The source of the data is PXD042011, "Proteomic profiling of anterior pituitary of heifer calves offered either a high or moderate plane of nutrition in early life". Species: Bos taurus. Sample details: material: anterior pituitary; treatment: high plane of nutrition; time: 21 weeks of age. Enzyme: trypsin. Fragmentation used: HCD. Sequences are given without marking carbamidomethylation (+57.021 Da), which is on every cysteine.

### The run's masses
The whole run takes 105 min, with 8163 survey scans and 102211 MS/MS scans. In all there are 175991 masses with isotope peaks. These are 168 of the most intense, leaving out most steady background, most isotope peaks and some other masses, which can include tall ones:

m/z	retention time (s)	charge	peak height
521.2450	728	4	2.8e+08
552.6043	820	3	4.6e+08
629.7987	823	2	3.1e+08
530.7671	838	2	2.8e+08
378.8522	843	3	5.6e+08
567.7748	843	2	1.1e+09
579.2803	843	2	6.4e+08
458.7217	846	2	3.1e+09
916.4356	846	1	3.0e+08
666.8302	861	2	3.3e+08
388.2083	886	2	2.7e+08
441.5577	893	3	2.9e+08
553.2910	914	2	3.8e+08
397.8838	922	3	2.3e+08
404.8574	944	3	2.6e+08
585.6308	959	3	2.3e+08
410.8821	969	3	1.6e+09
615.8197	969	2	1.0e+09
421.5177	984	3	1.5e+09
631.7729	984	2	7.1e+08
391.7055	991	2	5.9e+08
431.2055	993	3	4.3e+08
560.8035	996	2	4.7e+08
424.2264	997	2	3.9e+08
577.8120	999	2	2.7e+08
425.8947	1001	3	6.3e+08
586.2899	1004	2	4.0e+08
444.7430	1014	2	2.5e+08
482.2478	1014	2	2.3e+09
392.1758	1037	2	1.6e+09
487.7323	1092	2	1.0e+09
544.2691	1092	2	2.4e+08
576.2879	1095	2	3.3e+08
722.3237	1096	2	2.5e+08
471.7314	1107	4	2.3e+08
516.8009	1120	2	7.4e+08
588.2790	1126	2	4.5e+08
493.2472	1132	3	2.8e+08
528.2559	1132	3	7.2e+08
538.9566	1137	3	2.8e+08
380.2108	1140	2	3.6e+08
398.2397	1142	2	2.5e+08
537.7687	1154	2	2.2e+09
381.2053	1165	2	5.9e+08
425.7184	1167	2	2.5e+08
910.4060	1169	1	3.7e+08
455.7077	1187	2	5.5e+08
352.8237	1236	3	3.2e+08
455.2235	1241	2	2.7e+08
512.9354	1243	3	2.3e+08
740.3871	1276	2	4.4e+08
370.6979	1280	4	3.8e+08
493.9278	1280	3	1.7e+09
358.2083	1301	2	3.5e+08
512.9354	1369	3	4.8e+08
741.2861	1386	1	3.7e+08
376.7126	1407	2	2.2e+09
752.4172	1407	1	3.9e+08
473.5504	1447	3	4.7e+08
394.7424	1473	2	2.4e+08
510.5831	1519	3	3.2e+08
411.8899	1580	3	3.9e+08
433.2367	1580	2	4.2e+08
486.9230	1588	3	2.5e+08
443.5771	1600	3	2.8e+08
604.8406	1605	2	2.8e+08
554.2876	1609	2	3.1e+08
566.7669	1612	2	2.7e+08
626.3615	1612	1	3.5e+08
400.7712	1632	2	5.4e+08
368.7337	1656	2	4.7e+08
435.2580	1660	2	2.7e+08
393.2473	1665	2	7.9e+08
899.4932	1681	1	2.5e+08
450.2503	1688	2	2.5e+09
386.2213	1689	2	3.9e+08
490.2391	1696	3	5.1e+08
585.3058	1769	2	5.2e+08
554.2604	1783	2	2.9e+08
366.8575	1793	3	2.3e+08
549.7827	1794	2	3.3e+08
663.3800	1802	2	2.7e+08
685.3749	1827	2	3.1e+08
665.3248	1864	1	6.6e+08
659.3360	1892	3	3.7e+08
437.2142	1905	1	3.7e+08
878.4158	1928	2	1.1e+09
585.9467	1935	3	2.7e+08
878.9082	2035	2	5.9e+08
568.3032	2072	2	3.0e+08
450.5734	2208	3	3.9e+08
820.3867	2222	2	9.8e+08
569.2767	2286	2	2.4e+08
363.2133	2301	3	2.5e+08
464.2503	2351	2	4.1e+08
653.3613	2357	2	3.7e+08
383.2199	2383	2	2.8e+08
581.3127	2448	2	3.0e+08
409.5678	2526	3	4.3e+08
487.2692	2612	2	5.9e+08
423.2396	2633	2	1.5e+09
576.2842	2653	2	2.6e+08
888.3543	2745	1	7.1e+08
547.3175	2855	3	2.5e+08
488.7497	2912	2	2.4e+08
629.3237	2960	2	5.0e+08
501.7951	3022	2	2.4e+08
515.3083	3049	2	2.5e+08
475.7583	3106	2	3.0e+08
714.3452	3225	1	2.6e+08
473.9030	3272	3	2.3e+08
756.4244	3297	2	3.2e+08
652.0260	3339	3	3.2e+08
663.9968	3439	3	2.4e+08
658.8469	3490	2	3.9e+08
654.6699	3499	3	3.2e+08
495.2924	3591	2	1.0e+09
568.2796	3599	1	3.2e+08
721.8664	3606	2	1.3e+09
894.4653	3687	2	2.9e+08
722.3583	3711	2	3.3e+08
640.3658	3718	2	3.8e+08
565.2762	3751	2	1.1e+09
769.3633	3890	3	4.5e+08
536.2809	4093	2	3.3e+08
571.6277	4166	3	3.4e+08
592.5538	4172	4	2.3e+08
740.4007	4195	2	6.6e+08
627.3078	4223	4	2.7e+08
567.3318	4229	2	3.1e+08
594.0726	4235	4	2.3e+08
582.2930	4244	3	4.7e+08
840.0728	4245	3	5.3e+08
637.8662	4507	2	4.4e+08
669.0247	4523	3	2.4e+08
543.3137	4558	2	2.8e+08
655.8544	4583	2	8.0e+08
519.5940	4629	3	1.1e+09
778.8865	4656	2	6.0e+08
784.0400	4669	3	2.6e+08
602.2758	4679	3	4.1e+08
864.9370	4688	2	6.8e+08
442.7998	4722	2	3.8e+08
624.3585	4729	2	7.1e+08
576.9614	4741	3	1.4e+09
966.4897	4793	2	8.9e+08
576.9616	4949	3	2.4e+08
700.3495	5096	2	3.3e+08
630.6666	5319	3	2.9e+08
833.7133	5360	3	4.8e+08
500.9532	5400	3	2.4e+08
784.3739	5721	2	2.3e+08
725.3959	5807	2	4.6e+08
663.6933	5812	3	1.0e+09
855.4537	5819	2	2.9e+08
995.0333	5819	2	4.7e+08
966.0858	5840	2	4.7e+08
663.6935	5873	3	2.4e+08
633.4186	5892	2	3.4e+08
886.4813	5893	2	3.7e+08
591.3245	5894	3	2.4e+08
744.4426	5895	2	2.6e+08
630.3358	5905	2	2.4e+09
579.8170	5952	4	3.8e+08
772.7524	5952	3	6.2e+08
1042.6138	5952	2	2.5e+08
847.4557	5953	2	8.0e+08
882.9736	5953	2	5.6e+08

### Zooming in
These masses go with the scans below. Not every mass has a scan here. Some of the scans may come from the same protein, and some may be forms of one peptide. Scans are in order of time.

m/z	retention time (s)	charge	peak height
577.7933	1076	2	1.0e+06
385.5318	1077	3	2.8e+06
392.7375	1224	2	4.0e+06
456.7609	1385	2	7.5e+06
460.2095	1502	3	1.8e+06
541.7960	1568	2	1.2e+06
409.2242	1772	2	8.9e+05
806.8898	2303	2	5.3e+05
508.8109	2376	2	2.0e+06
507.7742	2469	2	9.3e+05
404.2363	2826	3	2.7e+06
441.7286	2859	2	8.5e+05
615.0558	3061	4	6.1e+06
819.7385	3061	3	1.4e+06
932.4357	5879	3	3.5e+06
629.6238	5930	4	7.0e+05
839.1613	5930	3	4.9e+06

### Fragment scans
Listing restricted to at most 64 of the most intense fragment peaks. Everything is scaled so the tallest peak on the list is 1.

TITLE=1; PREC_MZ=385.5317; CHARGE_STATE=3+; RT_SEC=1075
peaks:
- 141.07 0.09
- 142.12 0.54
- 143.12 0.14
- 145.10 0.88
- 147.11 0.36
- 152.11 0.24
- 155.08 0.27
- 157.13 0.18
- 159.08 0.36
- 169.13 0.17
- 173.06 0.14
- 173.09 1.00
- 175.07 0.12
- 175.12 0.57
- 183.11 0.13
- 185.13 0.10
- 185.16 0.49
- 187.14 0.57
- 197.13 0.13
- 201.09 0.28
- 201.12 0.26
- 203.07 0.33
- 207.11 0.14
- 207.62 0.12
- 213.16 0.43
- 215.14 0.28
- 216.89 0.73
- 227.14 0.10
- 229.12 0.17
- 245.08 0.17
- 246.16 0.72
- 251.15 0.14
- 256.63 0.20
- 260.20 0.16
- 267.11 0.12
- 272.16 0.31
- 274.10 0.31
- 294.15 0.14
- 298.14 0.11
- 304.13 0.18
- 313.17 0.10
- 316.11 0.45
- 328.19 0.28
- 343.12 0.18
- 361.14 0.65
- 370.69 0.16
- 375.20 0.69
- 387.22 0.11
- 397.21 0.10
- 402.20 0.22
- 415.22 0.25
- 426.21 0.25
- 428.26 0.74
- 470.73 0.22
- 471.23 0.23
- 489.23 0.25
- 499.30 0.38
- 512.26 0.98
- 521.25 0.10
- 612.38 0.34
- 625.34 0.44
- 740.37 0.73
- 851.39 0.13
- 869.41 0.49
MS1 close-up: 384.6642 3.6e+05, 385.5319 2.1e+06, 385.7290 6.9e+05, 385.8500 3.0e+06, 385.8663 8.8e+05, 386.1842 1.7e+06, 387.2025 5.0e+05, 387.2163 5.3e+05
Fragment assignments: y1 175.12 | a2 187.14 | b2-H2O 197.13 | b2 215.14 | y2 246.16 | y4++ 256.63 | y5++ 313.17 | int(AED) 316.11 | y6++ 370.69 | y3 375.20 | b4-H2O 397.21 | b4 415.22 | y7-H2O++ 426.21 | y8++ 470.73 | y8++ iso1 471.23 | y4 512.26 | y9++ 521.25 | y5 625.34 | y6 740.37 | y7 869.41
Top hit: LTAEDLHEAR [99%]
Source protein: Plectin (PLEC, E1BF59)

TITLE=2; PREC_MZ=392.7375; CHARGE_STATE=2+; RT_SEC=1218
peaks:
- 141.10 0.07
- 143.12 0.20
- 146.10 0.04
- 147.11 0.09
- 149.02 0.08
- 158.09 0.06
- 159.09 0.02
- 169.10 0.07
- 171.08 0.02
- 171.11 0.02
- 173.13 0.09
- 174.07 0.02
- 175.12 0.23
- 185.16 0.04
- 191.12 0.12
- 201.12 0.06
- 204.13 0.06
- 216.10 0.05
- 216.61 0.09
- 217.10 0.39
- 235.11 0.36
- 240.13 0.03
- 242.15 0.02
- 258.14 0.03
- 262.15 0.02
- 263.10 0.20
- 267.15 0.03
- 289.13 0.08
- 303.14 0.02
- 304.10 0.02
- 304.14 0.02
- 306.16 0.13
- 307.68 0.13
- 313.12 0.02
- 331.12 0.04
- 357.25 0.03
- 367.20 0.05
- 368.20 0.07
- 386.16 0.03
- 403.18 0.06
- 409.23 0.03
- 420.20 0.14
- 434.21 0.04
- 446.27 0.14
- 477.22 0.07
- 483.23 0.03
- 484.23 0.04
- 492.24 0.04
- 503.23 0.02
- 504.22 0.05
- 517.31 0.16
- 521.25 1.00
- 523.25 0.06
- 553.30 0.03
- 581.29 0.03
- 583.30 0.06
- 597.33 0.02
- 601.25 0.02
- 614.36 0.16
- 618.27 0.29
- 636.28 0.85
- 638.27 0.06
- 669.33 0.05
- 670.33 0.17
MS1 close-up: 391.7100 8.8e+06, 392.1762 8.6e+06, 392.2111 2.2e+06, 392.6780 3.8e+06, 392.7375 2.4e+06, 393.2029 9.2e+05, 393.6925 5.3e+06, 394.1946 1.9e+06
Fragment assignments: a2 143.12 | y1-NH3 158.09 | b2 171.11 | y1 175.12 | y6++ 307.68 | y4 446.27 | y5 517.31 | y6 614.36
Top hit: GLPAATVR [95%]
Source protein: Prosaposin (PSAP, P26779)

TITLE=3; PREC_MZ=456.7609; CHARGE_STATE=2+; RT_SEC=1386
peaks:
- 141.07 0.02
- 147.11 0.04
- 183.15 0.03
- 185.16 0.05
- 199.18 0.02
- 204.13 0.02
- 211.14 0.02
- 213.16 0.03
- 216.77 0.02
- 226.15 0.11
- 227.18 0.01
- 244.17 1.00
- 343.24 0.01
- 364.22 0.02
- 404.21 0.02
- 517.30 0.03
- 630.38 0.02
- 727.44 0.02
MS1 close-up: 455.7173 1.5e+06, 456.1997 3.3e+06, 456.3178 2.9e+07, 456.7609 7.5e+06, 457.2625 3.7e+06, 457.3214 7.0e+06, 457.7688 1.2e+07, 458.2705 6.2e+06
Fragment assignments: y1 147.11 | y2 204.13 | y7++ 364.22 | y4 404.21 | y5 517.30 | y6 630.38 | y7 727.44
Top hit: GGAPLIAEGK [90%]
Source protein: Ganglioside-induced differentiation-associated protein 1 (GDAP1, A6QQZ0)

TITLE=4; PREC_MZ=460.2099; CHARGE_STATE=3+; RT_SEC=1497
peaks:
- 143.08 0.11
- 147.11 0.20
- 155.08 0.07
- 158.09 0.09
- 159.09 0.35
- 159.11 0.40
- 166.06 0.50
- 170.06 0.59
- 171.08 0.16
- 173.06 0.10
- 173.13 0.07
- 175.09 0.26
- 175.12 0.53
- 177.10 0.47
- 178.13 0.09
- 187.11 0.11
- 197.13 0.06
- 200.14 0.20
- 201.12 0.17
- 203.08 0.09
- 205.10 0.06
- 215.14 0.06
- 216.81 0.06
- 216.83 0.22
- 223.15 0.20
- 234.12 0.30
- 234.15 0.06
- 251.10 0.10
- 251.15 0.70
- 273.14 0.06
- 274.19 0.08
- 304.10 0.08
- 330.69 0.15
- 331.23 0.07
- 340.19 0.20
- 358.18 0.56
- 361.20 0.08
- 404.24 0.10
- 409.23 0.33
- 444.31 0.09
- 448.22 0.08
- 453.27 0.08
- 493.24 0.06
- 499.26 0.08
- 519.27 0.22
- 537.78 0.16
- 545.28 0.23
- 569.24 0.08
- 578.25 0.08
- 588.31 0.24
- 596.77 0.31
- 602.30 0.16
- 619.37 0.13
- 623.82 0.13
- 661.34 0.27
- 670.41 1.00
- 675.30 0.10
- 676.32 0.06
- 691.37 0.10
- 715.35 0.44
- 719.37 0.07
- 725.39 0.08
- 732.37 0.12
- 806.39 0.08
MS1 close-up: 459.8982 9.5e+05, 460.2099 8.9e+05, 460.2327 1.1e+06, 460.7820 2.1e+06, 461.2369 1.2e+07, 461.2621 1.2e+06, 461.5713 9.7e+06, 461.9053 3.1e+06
Fragment assignments: y1-NH3 158.09 | imm(W) 159.09 | y1 175.12 | y2 361.20 | y4 519.27 | y10++ 596.77
Top hit: WGDRDTEGTWR [90%]
Source protein: Eukaryotic translation initiation factor 3 subunit A (EIF3A, A0AAA9S6A7)

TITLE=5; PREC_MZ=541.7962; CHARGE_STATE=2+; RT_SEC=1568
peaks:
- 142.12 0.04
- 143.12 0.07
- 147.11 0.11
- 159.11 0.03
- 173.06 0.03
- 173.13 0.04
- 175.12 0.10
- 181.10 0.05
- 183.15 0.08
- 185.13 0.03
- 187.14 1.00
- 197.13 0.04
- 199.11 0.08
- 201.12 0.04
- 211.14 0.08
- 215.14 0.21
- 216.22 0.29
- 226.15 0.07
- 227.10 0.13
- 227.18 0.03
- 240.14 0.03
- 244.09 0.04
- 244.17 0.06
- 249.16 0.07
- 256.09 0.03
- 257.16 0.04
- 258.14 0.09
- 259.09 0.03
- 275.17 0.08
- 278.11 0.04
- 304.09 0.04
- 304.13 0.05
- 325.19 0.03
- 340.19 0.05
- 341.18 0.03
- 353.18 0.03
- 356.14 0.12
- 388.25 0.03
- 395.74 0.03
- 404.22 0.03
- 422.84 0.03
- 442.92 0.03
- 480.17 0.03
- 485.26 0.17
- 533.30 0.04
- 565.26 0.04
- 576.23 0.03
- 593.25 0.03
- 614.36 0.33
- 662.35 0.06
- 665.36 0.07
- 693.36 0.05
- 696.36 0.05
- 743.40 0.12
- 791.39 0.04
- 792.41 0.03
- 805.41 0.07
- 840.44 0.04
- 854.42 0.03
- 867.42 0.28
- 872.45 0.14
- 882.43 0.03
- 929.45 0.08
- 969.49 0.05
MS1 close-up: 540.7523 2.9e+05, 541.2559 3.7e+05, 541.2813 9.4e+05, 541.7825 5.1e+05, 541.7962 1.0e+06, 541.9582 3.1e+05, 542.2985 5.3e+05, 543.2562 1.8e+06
Fragment assignments: y1 175.12 | a2 183.15 | b2 211.14 | b3 340.19 | int(PEE) 356.14 | y3 404.22 | y8++ 485.26 | y5 614.36 | y6 743.40 | y7 872.45 | y8 969.49
Top hit: LPEEPITQR [99%]
Source protein: Large ribosomal subunit protein bL9m (MRPL9, Q2TBK2)

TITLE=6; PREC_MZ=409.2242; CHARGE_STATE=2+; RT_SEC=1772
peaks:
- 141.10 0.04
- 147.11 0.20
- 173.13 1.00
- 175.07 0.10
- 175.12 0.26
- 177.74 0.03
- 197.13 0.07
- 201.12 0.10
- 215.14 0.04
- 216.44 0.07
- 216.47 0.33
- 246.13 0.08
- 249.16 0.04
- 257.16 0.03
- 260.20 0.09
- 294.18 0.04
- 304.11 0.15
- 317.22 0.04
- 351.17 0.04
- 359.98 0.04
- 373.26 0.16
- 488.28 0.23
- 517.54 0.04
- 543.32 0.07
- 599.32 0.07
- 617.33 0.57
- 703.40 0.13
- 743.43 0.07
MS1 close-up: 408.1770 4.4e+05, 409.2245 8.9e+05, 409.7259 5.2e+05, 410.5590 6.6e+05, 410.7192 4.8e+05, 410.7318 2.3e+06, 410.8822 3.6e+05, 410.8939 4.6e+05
Fragment assignments: a2 173.13 | y1 175.12 | b2 201.12 | y2-NH3 257.16 | y3 373.26 | y4 488.28 | y5-H2O 599.32 | y5 617.33
Top hit: SLEDVVR [75%]
Source protein: Eukaryotic translation initiation factor 3 subunit A (EIF3A, A0AAA9S6A7), if the peptide is right

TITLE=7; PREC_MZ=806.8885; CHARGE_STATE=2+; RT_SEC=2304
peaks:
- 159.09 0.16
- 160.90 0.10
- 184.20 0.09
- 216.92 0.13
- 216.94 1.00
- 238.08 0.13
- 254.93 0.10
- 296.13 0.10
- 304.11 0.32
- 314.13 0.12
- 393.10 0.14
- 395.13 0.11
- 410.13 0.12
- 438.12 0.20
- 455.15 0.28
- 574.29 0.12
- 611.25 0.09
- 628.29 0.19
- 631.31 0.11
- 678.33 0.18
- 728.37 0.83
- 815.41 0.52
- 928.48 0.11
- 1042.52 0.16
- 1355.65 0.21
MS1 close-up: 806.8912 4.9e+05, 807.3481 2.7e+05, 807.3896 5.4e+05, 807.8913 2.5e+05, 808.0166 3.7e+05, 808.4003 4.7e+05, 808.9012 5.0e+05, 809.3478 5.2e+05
Fragment assignments: imm(W) 159.09 | int(PSE-H2O) 296.13 | int(PSE) 314.13 | y6 574.29 | int(PSENLS) 628.29 | y7 631.31 | y14++ 678.33 | y8 728.37 | y9 815.41 | y10 928.48 | y11 1042.52 | y14 1355.65
Top hit: WAPSENLSPGPGSTGR [90%]
Source protein: WD repeat domain 73 (WDR73, A0AAA9TA72)

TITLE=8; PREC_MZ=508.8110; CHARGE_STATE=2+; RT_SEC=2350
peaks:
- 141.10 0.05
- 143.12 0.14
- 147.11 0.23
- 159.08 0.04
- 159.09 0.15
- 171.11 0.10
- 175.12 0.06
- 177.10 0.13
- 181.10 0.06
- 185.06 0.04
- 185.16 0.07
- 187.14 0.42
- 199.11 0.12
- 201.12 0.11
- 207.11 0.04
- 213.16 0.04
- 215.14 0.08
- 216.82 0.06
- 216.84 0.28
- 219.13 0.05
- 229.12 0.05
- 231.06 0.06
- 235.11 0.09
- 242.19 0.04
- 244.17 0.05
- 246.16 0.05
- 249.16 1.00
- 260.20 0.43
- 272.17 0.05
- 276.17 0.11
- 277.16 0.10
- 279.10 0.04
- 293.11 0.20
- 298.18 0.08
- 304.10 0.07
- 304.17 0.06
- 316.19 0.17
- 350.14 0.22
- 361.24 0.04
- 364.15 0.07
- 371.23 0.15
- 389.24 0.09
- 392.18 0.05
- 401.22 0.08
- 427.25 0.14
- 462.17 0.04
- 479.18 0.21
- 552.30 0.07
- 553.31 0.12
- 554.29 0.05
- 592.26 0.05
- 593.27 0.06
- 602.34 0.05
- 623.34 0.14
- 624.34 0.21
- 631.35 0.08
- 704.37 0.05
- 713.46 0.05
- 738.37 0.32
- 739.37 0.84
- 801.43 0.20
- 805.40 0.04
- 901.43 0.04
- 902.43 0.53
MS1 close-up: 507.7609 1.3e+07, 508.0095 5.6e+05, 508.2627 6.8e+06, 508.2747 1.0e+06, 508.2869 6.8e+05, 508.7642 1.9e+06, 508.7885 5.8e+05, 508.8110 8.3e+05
Fragment assignments: y1 147.11 | imm(W) 159.09 | b2 242.19 | y2 260.20 | y3 361.24 | b3 371.23
Top hit: IKEWVTLK [30%]
Source protein: Pleckstrin homology, MyTH4 and FERM domain containing H1 (PLEKHH1, E1BF01), if the peptide is right
Further peaks fit a co-eluting peptide: LYDAYELK/2 at m/z 507.76, with b2 277.16 | y3 389.24 | b3 392.18 | y4 552.30 | y5 623.34 | y6 738.37 | y7 901.43

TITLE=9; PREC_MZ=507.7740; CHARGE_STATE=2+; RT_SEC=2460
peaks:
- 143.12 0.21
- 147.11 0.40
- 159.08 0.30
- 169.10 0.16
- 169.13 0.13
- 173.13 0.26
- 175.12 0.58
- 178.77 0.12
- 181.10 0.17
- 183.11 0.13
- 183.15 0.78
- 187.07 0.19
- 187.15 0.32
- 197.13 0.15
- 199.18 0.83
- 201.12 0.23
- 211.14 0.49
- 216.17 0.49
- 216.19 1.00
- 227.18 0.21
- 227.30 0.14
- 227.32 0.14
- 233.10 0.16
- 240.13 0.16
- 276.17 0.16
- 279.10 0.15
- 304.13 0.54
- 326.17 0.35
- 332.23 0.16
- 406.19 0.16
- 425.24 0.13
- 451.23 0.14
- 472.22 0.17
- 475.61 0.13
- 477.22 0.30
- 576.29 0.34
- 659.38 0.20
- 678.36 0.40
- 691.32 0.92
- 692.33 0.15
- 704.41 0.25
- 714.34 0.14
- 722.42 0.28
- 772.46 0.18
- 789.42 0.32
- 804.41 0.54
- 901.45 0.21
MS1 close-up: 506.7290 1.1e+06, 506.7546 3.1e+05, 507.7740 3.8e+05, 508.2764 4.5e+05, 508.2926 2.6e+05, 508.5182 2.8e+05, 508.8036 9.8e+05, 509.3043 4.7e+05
Fragment assignments: y1 175.12 | a2 183.15 | b2 211.14 | int(PLD) 326.17 | y3 406.19 | int(PLDV) 425.24 | y8++ 451.23 | y4 477.22 | y5 576.29 | y6 691.32 | y7 804.41
Top hit: LPLDVACAR [99%]
Source protein: Plectin (PLEC, E1BF59)

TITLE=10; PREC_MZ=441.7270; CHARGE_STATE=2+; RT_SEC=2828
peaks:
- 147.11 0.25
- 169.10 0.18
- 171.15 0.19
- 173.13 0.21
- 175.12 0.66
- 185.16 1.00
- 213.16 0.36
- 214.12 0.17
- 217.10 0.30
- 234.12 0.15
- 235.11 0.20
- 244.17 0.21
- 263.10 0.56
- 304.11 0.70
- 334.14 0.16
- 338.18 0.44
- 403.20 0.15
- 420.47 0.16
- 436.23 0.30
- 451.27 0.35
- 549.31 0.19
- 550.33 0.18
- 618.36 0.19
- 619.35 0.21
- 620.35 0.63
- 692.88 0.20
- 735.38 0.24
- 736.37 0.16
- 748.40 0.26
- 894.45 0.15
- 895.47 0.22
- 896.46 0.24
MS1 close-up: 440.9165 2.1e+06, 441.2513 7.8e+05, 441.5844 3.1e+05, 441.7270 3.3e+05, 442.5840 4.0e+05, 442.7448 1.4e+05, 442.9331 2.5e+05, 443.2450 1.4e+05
Fragment assignments: y1 175.12 | a2 235.11 | b2 263.10 | b3 334.14 | y3 436.23 | y4 549.31 | y5 620.35 | y6 735.38
Top hit: FDALFNR [99%]
Source protein: CWF19-like protein 1 (CWF19L1, E1BG07)

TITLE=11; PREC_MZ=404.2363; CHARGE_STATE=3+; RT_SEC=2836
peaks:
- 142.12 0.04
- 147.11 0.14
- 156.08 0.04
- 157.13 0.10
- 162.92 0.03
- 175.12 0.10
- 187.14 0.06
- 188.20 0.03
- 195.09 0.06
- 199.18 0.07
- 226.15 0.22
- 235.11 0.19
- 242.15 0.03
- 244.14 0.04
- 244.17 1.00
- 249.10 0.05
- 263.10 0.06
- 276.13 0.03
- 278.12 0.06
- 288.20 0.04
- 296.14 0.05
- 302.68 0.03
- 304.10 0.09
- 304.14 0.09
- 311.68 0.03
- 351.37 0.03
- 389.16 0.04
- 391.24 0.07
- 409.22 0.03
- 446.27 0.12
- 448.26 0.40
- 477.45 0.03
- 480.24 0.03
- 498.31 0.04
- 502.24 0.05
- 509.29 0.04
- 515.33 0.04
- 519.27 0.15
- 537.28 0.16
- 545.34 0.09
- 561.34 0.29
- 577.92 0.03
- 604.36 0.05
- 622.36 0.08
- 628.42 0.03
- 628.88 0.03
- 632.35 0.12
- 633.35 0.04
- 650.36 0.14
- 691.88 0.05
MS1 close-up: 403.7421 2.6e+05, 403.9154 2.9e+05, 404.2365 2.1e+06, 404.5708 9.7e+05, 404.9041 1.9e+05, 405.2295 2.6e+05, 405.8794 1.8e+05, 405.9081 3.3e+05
Fragment assignments: y1 147.11 | int(HG) 195.09 | y2-H2O 226.15 | b2 242.15 | y2 244.17 | int(HGT-H2O) 278.12 | int(HGT) 296.14 | y3 391.24 | int(HGTI) 409.22 | y4 448.26 | a5 509.29 | b5-H2O 519.27 | b5 537.28 | y5 561.34 | b6-H2O 632.35 | b6 650.36
Top hit: LQHGTILGFPK [99%]
Source protein: Glutamate dehydrogenase 1, mitochondrial (GLUD1, P00366)

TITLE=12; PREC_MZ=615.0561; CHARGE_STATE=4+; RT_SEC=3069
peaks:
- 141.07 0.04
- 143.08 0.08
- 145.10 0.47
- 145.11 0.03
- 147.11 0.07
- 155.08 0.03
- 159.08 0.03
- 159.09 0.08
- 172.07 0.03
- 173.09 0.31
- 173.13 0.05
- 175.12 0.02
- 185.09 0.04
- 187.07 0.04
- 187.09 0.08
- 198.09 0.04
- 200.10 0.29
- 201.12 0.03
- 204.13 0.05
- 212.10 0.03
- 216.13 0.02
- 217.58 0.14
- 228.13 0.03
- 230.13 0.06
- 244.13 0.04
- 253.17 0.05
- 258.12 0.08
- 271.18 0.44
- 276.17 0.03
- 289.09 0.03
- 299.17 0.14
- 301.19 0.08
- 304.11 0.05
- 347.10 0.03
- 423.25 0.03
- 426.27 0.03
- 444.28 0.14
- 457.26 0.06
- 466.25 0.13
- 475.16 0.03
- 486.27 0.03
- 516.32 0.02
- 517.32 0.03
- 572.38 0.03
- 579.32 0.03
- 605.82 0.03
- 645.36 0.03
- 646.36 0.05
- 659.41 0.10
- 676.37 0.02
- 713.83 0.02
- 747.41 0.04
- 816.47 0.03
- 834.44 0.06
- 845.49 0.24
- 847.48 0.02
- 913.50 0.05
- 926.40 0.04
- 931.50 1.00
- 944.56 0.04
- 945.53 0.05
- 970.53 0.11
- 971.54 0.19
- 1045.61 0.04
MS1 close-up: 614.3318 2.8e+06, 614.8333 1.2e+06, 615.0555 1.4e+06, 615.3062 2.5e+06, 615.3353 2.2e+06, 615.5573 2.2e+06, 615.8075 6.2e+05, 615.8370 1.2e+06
Fragment assignments: a2 145.10 | y1 147.11 | b2-H2O 155.08 | imm(W) 159.09 | b2 173.09 | a3 216.13 | int(GAV) 228.13 | b3 244.13 | int(CGA) 289.09 | int(AVQ) 299.17 | int(ADC) 347.10 | y7++ 423.25 | y4-H2O 426.27 | y4 444.28 | y5 572.38 | y6 659.41 | y7 845.49 | y8 944.56 | y9 1045.61
Top hit: TAADCGAVQHCLQTVWSKPTVK [90%]
Source protein: Prosaposin (PSAP, P26779)

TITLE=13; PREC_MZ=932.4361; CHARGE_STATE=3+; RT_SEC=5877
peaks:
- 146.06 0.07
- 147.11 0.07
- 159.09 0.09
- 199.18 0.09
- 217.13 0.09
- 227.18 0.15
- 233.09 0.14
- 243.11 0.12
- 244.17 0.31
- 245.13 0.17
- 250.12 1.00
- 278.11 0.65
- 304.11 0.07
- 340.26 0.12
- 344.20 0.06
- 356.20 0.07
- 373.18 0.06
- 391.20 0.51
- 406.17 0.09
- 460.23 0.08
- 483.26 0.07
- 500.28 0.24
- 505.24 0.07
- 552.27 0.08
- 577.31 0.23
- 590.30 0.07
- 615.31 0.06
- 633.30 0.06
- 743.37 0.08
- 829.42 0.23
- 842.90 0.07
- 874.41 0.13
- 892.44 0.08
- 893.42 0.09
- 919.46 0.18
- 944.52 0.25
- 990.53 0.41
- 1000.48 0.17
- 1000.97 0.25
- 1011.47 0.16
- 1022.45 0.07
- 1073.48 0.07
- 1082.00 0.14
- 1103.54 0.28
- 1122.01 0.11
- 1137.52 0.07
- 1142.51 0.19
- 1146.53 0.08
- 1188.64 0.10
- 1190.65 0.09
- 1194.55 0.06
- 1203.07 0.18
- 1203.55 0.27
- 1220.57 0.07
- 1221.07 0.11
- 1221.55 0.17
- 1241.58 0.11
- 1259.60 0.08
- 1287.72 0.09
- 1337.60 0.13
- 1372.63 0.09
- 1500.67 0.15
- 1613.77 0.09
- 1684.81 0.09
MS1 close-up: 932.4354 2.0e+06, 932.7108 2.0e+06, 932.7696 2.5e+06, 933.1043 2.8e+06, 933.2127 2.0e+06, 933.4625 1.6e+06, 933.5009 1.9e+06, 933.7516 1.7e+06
Fragment assignments: y1 147.11 | int(NQ) 243.11 | y2 244.17 | a2 250.12 | b2 278.11 | int(INQ) 356.20 | b3-H2O 373.18 | b3 391.20 | int(NQY) 406.17 | y4-NH3 483.26 | y4 500.28 | b4 505.24 | y5 615.31 | b5 633.30 | y6 743.37 | y14++ 842.90 | y7 874.41 | y15++ 892.44 | y17++ 1000.48 | y17++ iso1 1000.97 | y8 1011.47 | y18++ 1082.00 | y19-NH3++ 1137.52 | y9 1142.51 | y20-NH3++ 1194.55 | y20++ 1203.07 | y10 1241.58 | y21++ 1259.60 | y11 1372.63 | y12 1500.67 | y13 1613.77 | y14 1684.81
Top hit: NYINQYSEVAIQMVMHMQDQQPK [99%]
Source protein: a variant or close relative of Prosaposin (PSAP, P26779)
Further peaks fit a co-eluting peptide: KIGYNPATVPFVPISGWHGDNMLEPSPNMPWFK/4 at m/z 932.46, with y4 577.31 | b9 944.52 | y9 1103.54 | b11 1188.64 | b12 1287.72

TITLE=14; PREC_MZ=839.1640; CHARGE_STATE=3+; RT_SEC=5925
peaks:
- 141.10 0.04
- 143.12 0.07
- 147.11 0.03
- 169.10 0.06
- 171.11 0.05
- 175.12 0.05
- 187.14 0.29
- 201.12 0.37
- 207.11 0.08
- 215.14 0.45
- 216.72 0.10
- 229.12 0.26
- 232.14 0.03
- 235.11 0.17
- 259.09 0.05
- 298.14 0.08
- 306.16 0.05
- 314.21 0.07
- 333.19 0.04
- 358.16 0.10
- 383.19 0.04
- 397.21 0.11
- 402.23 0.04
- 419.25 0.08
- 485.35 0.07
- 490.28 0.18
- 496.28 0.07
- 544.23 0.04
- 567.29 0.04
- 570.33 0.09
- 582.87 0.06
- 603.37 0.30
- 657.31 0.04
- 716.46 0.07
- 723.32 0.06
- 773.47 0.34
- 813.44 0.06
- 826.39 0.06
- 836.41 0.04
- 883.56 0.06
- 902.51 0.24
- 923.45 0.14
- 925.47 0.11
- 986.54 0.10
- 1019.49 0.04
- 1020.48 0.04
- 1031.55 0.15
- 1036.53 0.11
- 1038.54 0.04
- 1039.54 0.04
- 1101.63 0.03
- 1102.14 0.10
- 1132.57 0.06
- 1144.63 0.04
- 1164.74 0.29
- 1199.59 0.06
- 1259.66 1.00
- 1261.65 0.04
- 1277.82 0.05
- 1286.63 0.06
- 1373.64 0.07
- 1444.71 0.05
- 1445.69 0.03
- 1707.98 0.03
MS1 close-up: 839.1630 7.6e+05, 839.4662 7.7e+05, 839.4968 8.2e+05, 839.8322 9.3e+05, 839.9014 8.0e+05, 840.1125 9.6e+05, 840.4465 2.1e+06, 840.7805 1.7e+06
Fragment assignments: y1 147.11 | a2 187.14 | b2 215.14 | b3 314.21 | y4 485.35 | y11++ 582.87 | y8 883.56 | y21++ 1101.63 | y11 1164.74 | y12 1277.82
Top hit: TLVPAEVVSENVIPALGLVEPIKK [90%]
Source protein: Prosaposin (PSAP, P26779)
Further peaks fit a co-eluting peptide: YAASSYLSLTSSDWK/2 at m/z 839.90, with b2 235.11 | y2 333.19 | y7 836.41 | y8 923.45 | y9 1036.53 | y10 1199.59 | y11 1286.63

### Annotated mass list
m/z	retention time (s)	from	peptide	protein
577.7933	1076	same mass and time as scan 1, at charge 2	LTAEDLHEAR	PLEC
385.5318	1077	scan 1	LTAEDLHEAR	PLEC
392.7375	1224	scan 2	GLPAATVR	PSAP
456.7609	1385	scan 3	GGAPLIAEGK	GDAP1
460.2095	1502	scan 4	WGDRDTEGTWR	EIF3A
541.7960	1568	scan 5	LPEEPITQR	MRPL9
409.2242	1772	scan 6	SLEDVVR (uncertain)	EIF3A, if the peptide is right
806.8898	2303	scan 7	WAPSENLSPGPGSTGR	WDR73
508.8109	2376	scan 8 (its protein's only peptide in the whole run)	IKEWVTLK (only a guess)	PLEKHH1, if the peptide is right (rests on one peptide)
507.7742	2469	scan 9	LPLDVACAR	PLEC
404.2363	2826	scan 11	LQHGTILGFPK	GLUD1
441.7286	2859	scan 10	FDALFNR	CWF19L1
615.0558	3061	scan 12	TAADCGAVQHCLQTVWSKPTVK	PSAP
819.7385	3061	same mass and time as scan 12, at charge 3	TAADCGAVQHCLQTVWSKPTVK	PSAP
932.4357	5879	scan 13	NYINQYSEVAIQMVMHMQDQQPK	a variant or close relative of PSAP
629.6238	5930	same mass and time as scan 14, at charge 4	TLVPAEVVSENVIPALGLVEPIKK	PSAP
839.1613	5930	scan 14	TLVPAEVVSENVIPALGLVEPIKK	PSAP

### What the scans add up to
- Scans 1 and 9: 2 peptides of Plectin (PLEC, E1BF59). These scans cover residues 3276-3284 and 3771-3780 of its 4671 residues.
- Scans 2, 12, 13 and 14: 4 peptides of Prosaposin (PSAP, P26779) or of its close relatives.